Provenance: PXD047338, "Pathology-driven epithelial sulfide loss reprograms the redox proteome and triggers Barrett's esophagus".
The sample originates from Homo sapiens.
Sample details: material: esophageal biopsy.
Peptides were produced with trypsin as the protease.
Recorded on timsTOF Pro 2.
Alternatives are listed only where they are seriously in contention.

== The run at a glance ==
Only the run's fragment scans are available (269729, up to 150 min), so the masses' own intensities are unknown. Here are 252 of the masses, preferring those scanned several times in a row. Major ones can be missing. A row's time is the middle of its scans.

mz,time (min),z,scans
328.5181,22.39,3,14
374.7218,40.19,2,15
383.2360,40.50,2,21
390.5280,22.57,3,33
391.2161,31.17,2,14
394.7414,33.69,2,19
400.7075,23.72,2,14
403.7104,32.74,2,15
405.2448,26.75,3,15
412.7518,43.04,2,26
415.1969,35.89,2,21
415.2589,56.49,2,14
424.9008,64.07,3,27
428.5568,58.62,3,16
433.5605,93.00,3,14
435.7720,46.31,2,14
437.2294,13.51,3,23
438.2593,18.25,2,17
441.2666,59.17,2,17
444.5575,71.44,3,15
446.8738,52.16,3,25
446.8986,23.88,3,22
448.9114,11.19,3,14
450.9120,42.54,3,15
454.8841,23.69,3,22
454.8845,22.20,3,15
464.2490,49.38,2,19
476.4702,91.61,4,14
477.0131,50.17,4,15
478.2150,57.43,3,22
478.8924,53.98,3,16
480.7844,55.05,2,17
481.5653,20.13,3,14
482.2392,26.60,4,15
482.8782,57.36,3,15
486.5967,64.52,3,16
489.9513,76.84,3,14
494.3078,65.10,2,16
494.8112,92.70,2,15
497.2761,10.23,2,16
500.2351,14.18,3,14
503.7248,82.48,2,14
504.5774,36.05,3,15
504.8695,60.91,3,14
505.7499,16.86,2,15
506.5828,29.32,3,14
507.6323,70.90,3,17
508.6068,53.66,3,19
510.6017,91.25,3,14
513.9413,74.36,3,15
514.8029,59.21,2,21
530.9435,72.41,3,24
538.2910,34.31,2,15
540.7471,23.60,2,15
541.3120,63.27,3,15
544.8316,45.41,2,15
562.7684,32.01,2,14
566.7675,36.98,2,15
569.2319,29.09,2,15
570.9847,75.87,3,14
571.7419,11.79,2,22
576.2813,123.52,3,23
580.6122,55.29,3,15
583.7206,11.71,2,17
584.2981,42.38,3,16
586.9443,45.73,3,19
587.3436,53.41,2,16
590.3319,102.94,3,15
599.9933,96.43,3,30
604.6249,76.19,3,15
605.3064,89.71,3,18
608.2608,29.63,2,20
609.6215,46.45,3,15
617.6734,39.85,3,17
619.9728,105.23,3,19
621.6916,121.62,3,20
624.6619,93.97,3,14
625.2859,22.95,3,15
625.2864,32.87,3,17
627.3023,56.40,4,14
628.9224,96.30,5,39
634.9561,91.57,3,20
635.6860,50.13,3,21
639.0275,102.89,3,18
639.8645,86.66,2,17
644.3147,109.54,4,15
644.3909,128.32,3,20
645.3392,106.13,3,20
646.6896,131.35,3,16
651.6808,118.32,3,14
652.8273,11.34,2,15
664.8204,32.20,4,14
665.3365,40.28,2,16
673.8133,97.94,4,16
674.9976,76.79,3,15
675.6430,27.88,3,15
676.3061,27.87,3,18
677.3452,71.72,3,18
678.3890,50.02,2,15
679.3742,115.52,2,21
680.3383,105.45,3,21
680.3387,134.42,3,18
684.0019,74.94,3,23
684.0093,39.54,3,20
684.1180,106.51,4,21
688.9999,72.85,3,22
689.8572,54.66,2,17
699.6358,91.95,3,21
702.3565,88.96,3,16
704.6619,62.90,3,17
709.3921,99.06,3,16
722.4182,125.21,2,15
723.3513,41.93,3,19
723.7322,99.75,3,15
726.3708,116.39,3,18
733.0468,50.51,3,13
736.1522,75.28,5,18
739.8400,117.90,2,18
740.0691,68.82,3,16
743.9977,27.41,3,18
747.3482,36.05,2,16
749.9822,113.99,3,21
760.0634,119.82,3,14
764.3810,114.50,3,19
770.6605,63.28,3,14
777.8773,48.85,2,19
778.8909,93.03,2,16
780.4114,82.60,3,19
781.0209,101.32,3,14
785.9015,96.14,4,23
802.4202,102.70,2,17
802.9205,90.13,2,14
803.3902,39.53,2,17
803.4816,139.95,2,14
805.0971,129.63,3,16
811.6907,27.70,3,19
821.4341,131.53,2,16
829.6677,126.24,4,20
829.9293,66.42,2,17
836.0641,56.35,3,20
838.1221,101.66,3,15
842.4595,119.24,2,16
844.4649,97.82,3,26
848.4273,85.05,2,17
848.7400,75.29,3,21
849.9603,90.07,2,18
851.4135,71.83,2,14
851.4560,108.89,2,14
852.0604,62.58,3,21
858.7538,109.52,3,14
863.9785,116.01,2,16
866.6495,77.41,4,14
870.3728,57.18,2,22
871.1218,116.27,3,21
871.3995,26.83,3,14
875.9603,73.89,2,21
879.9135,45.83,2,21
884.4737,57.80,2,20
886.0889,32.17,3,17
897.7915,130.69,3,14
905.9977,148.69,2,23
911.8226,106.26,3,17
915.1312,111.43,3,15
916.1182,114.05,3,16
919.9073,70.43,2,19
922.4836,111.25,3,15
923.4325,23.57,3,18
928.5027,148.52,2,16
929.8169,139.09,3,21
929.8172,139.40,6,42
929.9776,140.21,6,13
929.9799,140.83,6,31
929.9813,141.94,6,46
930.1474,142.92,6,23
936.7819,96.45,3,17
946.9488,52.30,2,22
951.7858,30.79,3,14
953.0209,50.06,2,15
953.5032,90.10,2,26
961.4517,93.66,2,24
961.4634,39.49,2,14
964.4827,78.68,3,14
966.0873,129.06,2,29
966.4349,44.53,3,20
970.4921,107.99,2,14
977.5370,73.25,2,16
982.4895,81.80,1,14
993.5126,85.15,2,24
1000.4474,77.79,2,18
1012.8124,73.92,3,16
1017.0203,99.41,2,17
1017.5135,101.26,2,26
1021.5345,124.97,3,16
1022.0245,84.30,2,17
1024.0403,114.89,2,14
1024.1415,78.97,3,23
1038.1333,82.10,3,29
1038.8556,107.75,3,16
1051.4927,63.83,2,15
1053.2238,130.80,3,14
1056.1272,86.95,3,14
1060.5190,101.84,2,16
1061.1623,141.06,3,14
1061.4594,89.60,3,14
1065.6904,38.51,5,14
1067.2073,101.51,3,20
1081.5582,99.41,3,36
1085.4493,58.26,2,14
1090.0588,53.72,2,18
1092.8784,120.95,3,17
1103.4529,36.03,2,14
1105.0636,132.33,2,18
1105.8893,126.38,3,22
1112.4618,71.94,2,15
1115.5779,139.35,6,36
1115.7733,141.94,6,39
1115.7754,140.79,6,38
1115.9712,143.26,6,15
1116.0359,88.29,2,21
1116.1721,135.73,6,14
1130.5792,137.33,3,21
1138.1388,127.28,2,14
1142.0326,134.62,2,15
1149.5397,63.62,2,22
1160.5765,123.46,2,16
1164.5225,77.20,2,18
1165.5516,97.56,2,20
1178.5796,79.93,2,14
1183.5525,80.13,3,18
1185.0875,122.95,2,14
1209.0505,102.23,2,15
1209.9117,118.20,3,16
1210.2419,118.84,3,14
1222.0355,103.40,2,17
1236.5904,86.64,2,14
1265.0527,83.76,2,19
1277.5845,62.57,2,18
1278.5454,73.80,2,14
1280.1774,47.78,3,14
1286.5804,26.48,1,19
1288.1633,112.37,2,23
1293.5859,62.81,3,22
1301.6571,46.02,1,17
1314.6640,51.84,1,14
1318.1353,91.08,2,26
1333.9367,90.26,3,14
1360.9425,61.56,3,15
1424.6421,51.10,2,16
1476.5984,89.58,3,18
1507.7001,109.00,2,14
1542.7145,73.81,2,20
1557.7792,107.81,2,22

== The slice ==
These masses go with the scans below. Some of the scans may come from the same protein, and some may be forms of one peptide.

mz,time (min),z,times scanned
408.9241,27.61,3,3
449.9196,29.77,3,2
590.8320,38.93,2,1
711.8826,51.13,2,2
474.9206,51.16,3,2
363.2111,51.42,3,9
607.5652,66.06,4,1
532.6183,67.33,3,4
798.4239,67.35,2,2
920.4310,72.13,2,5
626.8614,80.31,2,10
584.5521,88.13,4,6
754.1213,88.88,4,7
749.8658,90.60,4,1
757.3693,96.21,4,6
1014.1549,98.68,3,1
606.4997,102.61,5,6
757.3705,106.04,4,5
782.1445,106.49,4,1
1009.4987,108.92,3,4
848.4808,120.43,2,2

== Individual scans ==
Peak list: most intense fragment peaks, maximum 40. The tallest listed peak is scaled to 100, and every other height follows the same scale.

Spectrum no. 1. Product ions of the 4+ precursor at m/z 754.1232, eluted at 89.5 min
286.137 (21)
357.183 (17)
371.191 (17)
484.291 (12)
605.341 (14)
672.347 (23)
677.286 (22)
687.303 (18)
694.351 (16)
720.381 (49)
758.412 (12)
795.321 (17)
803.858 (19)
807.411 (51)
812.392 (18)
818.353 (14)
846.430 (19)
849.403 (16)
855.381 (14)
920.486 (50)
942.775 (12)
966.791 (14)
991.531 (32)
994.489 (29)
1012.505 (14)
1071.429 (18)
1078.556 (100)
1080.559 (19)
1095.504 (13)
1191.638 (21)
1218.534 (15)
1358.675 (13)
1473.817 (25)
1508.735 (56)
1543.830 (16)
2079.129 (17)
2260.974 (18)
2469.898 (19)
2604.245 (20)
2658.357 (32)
Sequence: VADALTNAVAHVDDM[+15.9949]PNALSALSDLHAHK picked at isotope +1 (confidence 45%); else VADALTN[+0.9840]AVAHVDDM[+15.9949]PNALSALSDLHAHK (confidence 25%); else VADALTNAVAHVDDM[+15.9949]PN[+0.9840]ALSALSDLHAHK (confidence 15%)
Source protein: Hemoglobin subunit alpha (HBA1, P69905) (or a close relative), if the peptide is right
Ions assigned for the leading candidate: 286.14 is b3; 357.18 is b4; 371.19 is internal-ADAL; 605.34 is y5; 720.38 is y6; 807.41 is y7; 920.49 is y8; 991.53 is y9; 1078.56 is y10; 1191.64 is y11

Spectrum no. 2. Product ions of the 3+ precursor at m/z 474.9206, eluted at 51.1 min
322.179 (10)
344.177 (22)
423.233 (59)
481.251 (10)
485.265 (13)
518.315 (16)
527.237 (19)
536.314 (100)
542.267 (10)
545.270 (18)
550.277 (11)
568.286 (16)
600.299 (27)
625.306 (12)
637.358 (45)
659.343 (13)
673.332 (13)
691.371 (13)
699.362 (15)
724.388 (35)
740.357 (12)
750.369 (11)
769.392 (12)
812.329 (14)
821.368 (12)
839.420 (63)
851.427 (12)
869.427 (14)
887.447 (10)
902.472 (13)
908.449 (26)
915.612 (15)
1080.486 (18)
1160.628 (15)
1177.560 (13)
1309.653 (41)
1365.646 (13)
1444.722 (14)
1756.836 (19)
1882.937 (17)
Sequence: IKNEVDSTLTFR (confidence 99%)
Source protein: Succinate dehydrogenase [ubiquinone] iron-sulfur subunit, mitochondrial (SDHB, P21912)
Ions assigned: 322.18 is y2; 423.23 is y3; 485.27 is b4; 518.32 is y4-H2O; 536.31 is y4; 637.36 is y5; 699.36 is b6; 724.39 is y6; 839.42 is y7; 869.43 is b8-H2O; 887.45 is b8; 1309.65 is y11

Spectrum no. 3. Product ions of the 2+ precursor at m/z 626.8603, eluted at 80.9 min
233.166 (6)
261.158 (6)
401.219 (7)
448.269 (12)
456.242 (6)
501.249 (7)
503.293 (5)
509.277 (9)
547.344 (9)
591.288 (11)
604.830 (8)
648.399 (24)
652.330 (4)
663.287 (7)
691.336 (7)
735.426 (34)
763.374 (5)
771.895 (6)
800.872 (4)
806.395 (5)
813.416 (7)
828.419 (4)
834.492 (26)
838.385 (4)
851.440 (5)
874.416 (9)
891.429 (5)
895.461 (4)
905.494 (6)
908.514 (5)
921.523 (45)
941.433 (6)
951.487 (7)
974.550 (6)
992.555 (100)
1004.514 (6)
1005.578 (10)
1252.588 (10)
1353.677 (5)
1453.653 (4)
Sequence: FLASVSTVLTSK (confidence 99%)
Source protein: Hemoglobin subunit alpha (HBA1, P69905) (or a close relative)
Ions assigned: 233.17 is a2; 261.16 is b2; 401.22 is b4-H2O; 448.27 is y4; 547.34 is y5; 648.40 is y6; 735.43 is y7; 834.49 is y8; 921.52 is y9; 974.55 is y10-H2O; 992.56 is y10

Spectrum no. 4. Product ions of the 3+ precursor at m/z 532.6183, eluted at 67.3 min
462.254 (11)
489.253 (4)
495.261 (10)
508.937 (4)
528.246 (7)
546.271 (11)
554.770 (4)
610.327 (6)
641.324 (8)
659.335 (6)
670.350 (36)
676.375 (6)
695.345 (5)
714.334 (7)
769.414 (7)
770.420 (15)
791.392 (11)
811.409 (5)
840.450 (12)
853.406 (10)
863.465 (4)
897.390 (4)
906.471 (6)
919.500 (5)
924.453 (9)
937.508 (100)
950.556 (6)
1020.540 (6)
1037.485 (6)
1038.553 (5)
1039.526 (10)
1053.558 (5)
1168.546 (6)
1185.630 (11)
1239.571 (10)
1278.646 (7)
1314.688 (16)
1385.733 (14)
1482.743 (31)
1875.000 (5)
Sequence: LPAEFTPAVHASLDK (confidence 99%)
Source protein: Hemoglobin subunit alpha (HBA1, P69905) (or a close relative)
Ions assigned: 462.25 is y4; 641.32 is b6-H2O; 659.34 is b6; 670.35 is y6; 769.41 is y7; 840.45 is y8; 919.50 is y9-H2O; 937.51 is y9; 1020.54 is y10-H2O; 1038.55 is y10; 1185.63 is y11; 1314.69 is y12; 1385.73 is y13; 1482.74 is y14

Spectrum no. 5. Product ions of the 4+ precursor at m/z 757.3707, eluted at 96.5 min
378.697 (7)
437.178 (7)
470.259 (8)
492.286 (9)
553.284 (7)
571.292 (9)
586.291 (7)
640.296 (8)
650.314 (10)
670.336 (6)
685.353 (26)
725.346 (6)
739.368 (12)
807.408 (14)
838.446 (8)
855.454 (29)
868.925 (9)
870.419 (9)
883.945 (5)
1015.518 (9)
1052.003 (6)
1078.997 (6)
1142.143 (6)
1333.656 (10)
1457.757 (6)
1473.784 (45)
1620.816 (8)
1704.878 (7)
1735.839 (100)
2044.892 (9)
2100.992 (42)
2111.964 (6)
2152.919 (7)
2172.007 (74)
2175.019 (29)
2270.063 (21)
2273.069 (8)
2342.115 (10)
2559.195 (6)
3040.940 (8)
Sequence: unassigned

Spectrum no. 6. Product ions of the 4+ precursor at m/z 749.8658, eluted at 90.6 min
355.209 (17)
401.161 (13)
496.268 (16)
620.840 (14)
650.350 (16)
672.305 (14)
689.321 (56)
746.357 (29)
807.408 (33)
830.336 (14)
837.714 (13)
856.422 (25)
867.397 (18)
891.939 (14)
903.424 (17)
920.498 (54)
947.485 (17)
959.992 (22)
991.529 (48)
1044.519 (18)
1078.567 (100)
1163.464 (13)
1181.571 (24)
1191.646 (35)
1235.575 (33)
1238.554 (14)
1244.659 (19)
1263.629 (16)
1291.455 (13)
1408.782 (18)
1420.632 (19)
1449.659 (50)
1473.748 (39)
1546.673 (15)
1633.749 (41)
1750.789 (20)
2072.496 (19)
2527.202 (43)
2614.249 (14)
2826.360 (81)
Sequence: VADALTNAVAHVDDMPNALSALSDLHAHK (confidence 90%)
Source protein: Hemoglobin subunit alpha (HBA1, P69905) (or a close relative)
Ions assigned: 355.21 is y3; 496.27 is y9^2; 807.41 is y7; 903.42 is b18^2; 920.50 is y8; 991.53 is y9; 1078.57 is y10; 1191.65 is y11; 1244.66 is y12-H2O; 2527.20 is y24; 2826.36 is y27

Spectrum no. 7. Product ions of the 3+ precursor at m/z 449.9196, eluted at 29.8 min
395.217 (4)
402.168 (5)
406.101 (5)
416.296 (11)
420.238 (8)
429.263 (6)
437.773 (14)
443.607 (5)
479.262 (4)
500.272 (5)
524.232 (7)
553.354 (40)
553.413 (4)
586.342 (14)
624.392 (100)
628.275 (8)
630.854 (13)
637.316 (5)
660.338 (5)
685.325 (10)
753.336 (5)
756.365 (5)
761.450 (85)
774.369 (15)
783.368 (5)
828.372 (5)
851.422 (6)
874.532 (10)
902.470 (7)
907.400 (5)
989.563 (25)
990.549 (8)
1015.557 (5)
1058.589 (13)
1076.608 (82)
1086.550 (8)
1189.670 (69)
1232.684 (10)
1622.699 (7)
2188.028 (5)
Sequence: SALSDLHAHKLR (confidence 99%)
Source protein: Hemoglobin subunit alpha (HBA1, P69905) (or a close relative)
Ions assigned: 416.30 is y3; 429.26 is y7-NH3^2; 437.77 is y7^2; 553.35 is y4; 586.34 is y10-H2O^2; 624.39 is y5; 630.85 is y11^2; 761.45 is y6; 874.53 is y7; 989.56 is y8; 1058.59 is y9-H2O; 1076.61 is y9; 1189.67 is y10

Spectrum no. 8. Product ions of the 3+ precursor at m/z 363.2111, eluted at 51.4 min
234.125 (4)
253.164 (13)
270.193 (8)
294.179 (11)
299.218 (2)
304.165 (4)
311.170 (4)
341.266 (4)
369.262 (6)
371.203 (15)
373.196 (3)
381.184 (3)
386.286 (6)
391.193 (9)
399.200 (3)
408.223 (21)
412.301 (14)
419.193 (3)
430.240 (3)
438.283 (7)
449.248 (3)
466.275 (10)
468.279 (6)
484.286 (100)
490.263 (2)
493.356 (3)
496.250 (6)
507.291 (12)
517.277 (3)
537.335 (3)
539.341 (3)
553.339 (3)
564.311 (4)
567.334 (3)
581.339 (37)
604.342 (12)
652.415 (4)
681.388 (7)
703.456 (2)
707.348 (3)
Sequence: LRVDPVNFK (confidence 99%)
Source protein: Hemoglobin subunit alpha (HBA1, P69905) (or a close relative)
Ions assigned: 253.16 is b2-NH3; 270.19 is b2; 294.18 is y2; 311.17 is internal-PVN; 341.27 is a3; 369.26 is b3; 371.20 is internal-RVD; 391.19 is y3-NH3; 408.22 is y3; 466.28 is b4-H2O; 484.29 is b4; 490.26 is y4-NH3; 507.29 is y4; 564.31 is b5-NH3; 581.34 is b5; 604.34 is y5

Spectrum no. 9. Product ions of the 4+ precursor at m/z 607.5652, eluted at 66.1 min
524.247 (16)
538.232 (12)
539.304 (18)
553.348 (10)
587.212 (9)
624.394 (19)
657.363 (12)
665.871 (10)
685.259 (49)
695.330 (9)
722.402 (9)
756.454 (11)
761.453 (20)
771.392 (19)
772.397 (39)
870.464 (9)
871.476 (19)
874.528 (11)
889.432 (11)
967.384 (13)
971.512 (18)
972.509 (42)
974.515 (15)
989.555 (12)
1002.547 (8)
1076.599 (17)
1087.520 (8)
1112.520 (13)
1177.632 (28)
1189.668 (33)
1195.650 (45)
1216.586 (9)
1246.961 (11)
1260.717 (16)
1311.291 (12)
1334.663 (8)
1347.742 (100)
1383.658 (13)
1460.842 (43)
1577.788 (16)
Compared with scan 7, the neutral mass is about 1079.49 Da heavier. The peaks in common include scan 7's y4, y5, y6, y7, y8, y9 and y10.
Sequence: AHVDDM[+15.9949]PNALSALSDLHAHKLR (confidence 95%)
Source protein: Hemoglobin subunit alpha (HBA1, P69905) (or a close relative)
Ions assigned: 538.23 is b5; 553.35 is y4; 624.39 is y5; 665.87 is y12-NH3^2; 685.26 is b6; 722.40 is y13-NH3^2; 761.45 is y6; 874.53 is y7; 967.38 is b9; 989.56 is y8; 1076.60 is y9; 1189.67 is y10; 1260.72 is y11; 1347.74 is y12; 1460.84 is y13

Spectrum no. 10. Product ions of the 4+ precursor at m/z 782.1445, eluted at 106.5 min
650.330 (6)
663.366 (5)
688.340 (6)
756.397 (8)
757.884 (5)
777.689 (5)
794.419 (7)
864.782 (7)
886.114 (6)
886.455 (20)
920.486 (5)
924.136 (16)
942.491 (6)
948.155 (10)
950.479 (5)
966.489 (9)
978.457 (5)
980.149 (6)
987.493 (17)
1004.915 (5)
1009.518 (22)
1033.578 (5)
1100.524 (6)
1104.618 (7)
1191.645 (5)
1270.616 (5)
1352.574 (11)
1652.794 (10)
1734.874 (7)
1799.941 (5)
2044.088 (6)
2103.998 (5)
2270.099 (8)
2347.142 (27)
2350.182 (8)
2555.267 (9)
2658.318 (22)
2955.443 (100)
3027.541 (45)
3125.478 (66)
Sequence: VADALTNAVAHVDDM[+15.9949]PNALSALSDLHAHKL (confidence 75%); else VADALTNAVAHVDDMP[+15.9949]NALSALSDLHAHKL (confidence 10%)
The site of the modification is ambiguous.
Source protein: Hemoglobin subunit alpha (HBA1, P69905) (or a close relative)
Ions assigned for the leading candidate: 688.34 is y19^3; 756.40 is b8; 886.11 is y25^3; 920.49 is y8; 1009.52 is y29^3; 1033.58 is y9; 1100.52 is y20^2; 1104.62 is y10; 1191.65 is y11; 2555.27 is y24; 2658.32 is b26; 2955.44 is y28

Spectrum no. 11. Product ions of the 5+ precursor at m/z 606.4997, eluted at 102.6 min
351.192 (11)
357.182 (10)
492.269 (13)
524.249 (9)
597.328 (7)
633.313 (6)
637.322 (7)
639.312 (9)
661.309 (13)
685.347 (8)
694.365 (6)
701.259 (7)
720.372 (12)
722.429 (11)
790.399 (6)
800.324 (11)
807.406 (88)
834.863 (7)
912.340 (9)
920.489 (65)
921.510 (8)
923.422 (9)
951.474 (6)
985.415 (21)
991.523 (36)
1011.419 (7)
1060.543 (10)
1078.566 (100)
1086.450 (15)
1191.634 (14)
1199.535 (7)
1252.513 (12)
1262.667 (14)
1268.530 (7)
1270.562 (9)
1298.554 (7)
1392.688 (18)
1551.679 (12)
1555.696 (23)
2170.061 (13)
Sequence: VADALTNAVAHVDDM[+31.9898]PNALSALSDLHAHK (confidence 35%)
Source protein: Hemoglobin subunit alpha (HBA1, P69905) (or a close relative), if the peptide is right
Ions assigned: 357.18 is b4; 492.27 is y4; 639.31 is b13^2; 685.35 is b7; 720.37 is y6; 790.40 is y7-NH3; 807.41 is y7; 920.49 is y8; 991.52 is y9; 1060.54 is y10-H2O; 1078.57 is y10; 1191.63 is y11; 1262.67 is y12; 1392.69 is b14; 1555.70 is b15

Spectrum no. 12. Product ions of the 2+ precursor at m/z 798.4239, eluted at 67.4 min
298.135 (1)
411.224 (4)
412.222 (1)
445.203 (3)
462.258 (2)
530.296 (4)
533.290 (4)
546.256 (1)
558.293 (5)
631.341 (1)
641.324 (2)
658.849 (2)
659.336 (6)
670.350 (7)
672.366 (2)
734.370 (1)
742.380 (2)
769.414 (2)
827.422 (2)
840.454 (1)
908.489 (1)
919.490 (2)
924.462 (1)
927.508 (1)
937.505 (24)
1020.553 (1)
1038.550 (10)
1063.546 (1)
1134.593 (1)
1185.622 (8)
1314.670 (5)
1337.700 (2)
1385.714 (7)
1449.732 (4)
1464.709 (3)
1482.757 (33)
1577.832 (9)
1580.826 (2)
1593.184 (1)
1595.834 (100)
The same neutral mass as scan 4, in a different charge state and at about the same time. Recurring here: that scan's y7, y8, y9, y10, y11, y12, y13 and y14.
Sequence: LPAEFTPAVHASLDK (confidence 99%)
Source protein: Hemoglobin subunit alpha (HBA1, P69905) (or a close relative)
Ions assigned: 411.22 is b4; 412.22 is y8-NH3^2; 445.20 is internal-PAEF; 462.26 is y4; 530.30 is a5; 533.29 is y5; 546.26 is internal-PAEFT; 558.29 is b5; 631.34 is a6; 641.32 is b6-H2O; 658.85 is b13-H2O^2; 659.34 is b6; 670.35 is y6; 769.41 is y7; 827.42 is b8; 840.45 is y8; 908.49 is b9-H2O; 919.49 is y9-H2O; 937.51 is y9; 1020.55 is y10-H2O; 1038.55 is y10; 1063.55 is b10; 1134.59 is b11; 1185.62 is y11; 1314.67 is y12; 1385.71 is y13; 1449.73 is b14; 1482.76 is y14; 1595.83 is p

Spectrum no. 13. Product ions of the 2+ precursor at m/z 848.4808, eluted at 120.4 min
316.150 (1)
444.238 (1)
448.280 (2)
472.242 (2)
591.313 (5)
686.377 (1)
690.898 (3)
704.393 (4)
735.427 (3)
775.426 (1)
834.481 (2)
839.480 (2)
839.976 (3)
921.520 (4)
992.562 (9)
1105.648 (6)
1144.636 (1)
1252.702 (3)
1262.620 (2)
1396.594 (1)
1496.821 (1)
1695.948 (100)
Against scan 3, the neutral mass is about 443.24 Da heavier. Recurring here: that scan's y4, y7, y8, y9 and y10. Moved by the same mass: that scan's b2 to 704.39 (b6 here).
Sequence: SLDKFLASVSTVLTSK (confidence 99%)
Source protein: Hemoglobin subunit alpha (HBA1, P69905) (or a close relative)
Ions assigned: 316.15 is b3; 444.24 is b4; 448.28 is y4; 591.31 is b5; 686.38 is b6-H2O; 690.90 is y13^2; 704.39 is b6; 735.43 is y7; 775.43 is b7; 834.48 is y8; 839.48 is p-H2O^2; 839.98 is p-NH3^2; 921.52 is y9; 992.56 is y10; 1105.65 is y11; 1252.70 is y12; 1695.95 is p

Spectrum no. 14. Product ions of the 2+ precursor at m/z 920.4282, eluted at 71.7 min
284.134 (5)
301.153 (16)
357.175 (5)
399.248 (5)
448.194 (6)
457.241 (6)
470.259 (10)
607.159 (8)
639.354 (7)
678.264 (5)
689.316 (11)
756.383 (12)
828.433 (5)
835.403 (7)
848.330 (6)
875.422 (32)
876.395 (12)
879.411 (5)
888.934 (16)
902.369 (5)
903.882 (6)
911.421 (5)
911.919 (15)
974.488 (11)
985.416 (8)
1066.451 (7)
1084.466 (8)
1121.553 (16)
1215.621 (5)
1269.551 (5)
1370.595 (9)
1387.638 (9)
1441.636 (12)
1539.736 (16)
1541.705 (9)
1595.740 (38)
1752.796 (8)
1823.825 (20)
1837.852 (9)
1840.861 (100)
Sequence: VADALTNAVAHVDDM[+15.9949]PNA (confidence 85%)
Source protein: Hemoglobin subunit alpha (HBA1, P69905) (or a close relative)
Ions assigned: 301.15 is y3; 357.18 is b4; 448.19 is y4; 470.26 is b5; 756.38 is b8; 911.42 is p-H2O^2; 911.92 is p-NH3^2; 985.42 is y9; 1066.45 is y10-H2O; 1084.47 is y10; 1269.55 is y12; 1370.60 is y13; 1539.74 is b15

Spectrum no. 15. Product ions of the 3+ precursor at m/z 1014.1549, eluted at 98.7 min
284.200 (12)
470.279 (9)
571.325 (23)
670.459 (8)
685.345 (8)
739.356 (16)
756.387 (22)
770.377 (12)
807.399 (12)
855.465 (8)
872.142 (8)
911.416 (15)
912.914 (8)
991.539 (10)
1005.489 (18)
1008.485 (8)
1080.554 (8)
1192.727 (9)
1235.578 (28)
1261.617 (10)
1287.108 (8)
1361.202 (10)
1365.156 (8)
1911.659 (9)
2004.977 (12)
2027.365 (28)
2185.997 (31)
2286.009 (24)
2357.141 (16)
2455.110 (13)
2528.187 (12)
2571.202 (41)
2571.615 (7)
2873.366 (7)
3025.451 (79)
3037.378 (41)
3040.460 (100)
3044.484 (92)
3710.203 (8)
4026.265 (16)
Sequence: VADALTNAVAHVDDM[+15.9949]PNALS[+27.9949]ALSDLHAHK (confidence 35%)
Source protein: Hemoglobin subunit alpha (HBA1, P69905) (or a close relative), if the peptide is right
Ions assigned: 685.35 is b7; 739.36 is b8-NH3; 756.39 is b8; 807.40 is y7; 855.47 is b9; 911.42 is b18^2; 991.54 is y9; 1008.49 is p-NH3^3; 1235.58 is y23^2; 2186.00 is y20; 2571.20 is y24; 3040.46 is p

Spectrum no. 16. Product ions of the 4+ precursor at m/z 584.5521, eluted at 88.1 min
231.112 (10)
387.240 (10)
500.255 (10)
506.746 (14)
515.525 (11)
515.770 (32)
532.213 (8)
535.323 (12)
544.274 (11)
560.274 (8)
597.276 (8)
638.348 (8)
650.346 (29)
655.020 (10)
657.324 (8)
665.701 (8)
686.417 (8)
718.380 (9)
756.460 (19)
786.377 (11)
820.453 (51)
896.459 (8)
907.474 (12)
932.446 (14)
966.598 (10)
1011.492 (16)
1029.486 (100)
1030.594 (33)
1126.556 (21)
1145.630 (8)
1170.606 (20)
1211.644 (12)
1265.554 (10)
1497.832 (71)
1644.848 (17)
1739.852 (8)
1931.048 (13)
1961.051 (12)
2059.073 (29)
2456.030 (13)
Sequence: EFPGFLENQKDPLAVDKIM[+15.9949]K (confidence 85%)
Source protein: Protein S100-A10 (S100A10, P60903)
Ions assigned: 515.53 is y18^4; 535.32 is y4; 544.27 is internal-PGFLE; 650.35 is y5; 756.46 is y7-CH4SO; 820.45 is y7; 1030.59 is y9; 1644.85 is y14; 2059.07 is y18

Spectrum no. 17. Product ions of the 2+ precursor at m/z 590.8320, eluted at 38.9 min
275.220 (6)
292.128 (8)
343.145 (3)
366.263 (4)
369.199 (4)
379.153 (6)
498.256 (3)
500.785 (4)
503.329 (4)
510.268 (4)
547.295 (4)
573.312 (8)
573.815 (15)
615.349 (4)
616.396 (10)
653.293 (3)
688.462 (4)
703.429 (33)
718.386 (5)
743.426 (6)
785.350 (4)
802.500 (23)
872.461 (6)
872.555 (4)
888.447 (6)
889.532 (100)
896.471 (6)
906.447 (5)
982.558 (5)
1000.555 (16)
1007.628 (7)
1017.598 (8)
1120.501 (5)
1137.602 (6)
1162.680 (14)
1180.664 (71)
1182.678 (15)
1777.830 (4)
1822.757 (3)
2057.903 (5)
Sequence: YQSVSLLDKK (confidence 99%)
Source protein: Leucyl-cystinyl aminopeptidase (LNPEP, Q9UIQ6)
Ions assigned: 292.13 is b2; 500.79 is y9-NH3^2; 616.40 is y5; 703.43 is y6; 802.50 is y7; 888.45 is b8-H2O; 889.53 is y8; 906.45 is b8; 1000.56 is y9-NH3; 1017.60 is y9

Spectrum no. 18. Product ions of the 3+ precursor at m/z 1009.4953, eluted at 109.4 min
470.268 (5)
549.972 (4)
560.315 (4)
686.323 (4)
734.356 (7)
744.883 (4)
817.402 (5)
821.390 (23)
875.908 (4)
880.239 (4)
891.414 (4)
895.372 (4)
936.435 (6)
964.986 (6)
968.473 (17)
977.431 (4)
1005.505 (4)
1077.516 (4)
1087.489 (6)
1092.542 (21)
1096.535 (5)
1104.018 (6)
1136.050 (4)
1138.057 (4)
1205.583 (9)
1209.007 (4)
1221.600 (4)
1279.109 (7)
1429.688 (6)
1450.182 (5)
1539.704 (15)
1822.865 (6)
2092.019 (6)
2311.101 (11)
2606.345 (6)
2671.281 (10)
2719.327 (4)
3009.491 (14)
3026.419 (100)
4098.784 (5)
Sequence: no peptide assigned

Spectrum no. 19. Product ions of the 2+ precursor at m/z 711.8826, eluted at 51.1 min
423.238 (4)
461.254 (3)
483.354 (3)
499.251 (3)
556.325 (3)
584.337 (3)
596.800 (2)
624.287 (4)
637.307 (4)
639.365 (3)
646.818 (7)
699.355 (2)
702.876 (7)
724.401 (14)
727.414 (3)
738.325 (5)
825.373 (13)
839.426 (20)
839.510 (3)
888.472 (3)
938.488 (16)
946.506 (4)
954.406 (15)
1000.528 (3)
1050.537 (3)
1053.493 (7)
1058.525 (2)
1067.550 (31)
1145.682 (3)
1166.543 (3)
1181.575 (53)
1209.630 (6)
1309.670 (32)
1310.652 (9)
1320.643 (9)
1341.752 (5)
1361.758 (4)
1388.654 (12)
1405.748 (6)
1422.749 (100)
Same neutral mass as scan 2, at another charge and at about the same time. The peaks in common include that scan's b6, y3, y6, y7 and y11.
Sequence: IKNEVDSTLTFR (confidence 99%)
Source protein: Succinate dehydrogenase [ubiquinone] iron-sulfur subunit, mitochondrial (SDHB, P21912)
Ions assigned: 423.24 is y3; 584.34 is b5; 646.82 is y11-NH3^2; 699.36 is b6; 702.88 is p-H2O^2; 724.40 is y6; 839.43 is y7; 938.49 is y8; 1000.53 is b9; 1067.55 is y9; 1181.58 is y10; 1309.67 is y11; 1422.75 is p

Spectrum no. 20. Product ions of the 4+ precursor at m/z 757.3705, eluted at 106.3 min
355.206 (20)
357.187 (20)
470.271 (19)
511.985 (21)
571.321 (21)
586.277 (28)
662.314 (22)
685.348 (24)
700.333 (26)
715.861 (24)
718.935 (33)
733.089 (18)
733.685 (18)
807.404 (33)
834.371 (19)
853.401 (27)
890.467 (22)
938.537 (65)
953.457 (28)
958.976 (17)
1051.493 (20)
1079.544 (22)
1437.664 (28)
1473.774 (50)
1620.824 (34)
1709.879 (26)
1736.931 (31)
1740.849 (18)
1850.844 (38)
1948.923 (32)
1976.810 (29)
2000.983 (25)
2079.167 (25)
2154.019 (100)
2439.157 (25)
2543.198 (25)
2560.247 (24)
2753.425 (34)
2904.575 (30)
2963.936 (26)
Sequence: none found

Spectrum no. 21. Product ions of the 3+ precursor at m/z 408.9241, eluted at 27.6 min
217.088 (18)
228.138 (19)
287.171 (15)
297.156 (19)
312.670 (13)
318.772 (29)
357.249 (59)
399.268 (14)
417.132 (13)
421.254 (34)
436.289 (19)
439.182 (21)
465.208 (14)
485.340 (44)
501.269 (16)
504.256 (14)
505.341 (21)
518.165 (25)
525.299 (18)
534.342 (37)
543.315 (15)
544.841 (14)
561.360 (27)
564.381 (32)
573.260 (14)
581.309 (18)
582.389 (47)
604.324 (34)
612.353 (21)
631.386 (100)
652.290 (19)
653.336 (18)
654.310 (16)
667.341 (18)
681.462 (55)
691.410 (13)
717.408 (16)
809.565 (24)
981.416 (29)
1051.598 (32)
Sequence: TNTVKVPKPIK (confidence 99%)
Source protein: Ketosamine-3-kinase (FN3KRP, Q9HA64)
Ions assigned: 357.25 is y3; 436.29 is internal-PKPI; 485.34 is y4; 505.34 is y9^2; 582.39 is y5; 681.46 is y6; 809.57 is y7

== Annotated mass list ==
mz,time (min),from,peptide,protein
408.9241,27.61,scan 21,TNTVKVPKPIK,FN3KRP
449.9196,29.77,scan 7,SALSDLHAHKLR,HBA1 (or a close relative)
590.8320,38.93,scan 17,YQSVSLLDKK,LNPEP
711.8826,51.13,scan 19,IKNEVDSTLTFR,SDHB
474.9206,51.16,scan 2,IKNEVDSTLTFR,SDHB
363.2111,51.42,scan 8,LRVDPVNFK,HBA1 (or a close relative)
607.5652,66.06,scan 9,AHVDDM[+15.9949]PNALSALSDLHAHKLR,HBA1 (or a close relative)
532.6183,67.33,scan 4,LPAEFTPAVHASLDK,HBA1 (or a close relative)
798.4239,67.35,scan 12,LPAEFTPAVHASLDK,HBA1 (or a close relative)
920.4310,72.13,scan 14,VADALTNAVAHVDDM[+15.9949]PNA,HBA1 (or a close relative)
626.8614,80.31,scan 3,FLASVSTVLTSK,HBA1 (or a close relative)
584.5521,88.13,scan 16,EFPGFLENQKDPLAVDKIM[+15.9949]K,S100A10
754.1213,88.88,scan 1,VADALTNAVAHVDDM[+15.9949]PNALSALSDLHAHK picked at isotope +1 (only a guess),"HBA1 (or a close relative), if the peptide is right"
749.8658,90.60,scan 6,VADALTNAVAHVDDMPNALSALSDLHAHK,HBA1 (or a close relative)
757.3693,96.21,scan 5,unlabelled,-
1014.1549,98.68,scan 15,VADALTNAVAHVDDM[+15.9949]PNALS[+27.9949]ALSDLHAHK (only a guess),"HBA1 (or a close relative), if the peptide is right"
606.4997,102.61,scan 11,VADALTNAVAHVDDM[+31.9898]PNALSALSDLHAHK (only a guess),"HBA1 (or a close relative), if the peptide is right"
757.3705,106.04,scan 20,unlabelled,-
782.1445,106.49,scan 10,VADALTNAVAHVDDM[+15.9949]PNALSALSDLHAHKL (site uncertain),HBA1 (or a close relative)
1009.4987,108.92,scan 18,unlabelled,-
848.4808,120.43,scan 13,SLDKFLASVSTVLTSK,HBA1 (or a close relative)

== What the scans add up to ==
- Scans 3, 4, 6, 7, 8, 9, 10, 12, 13 and 14: 9 peptides of Hemoglobin subunit alpha (HBA1, P69905). These scans cover residues 63-100 and 114-140 of its 142 residues. 1 of the peptides could also come from a close relative. Scans 1, 11 and 15 may belong here too.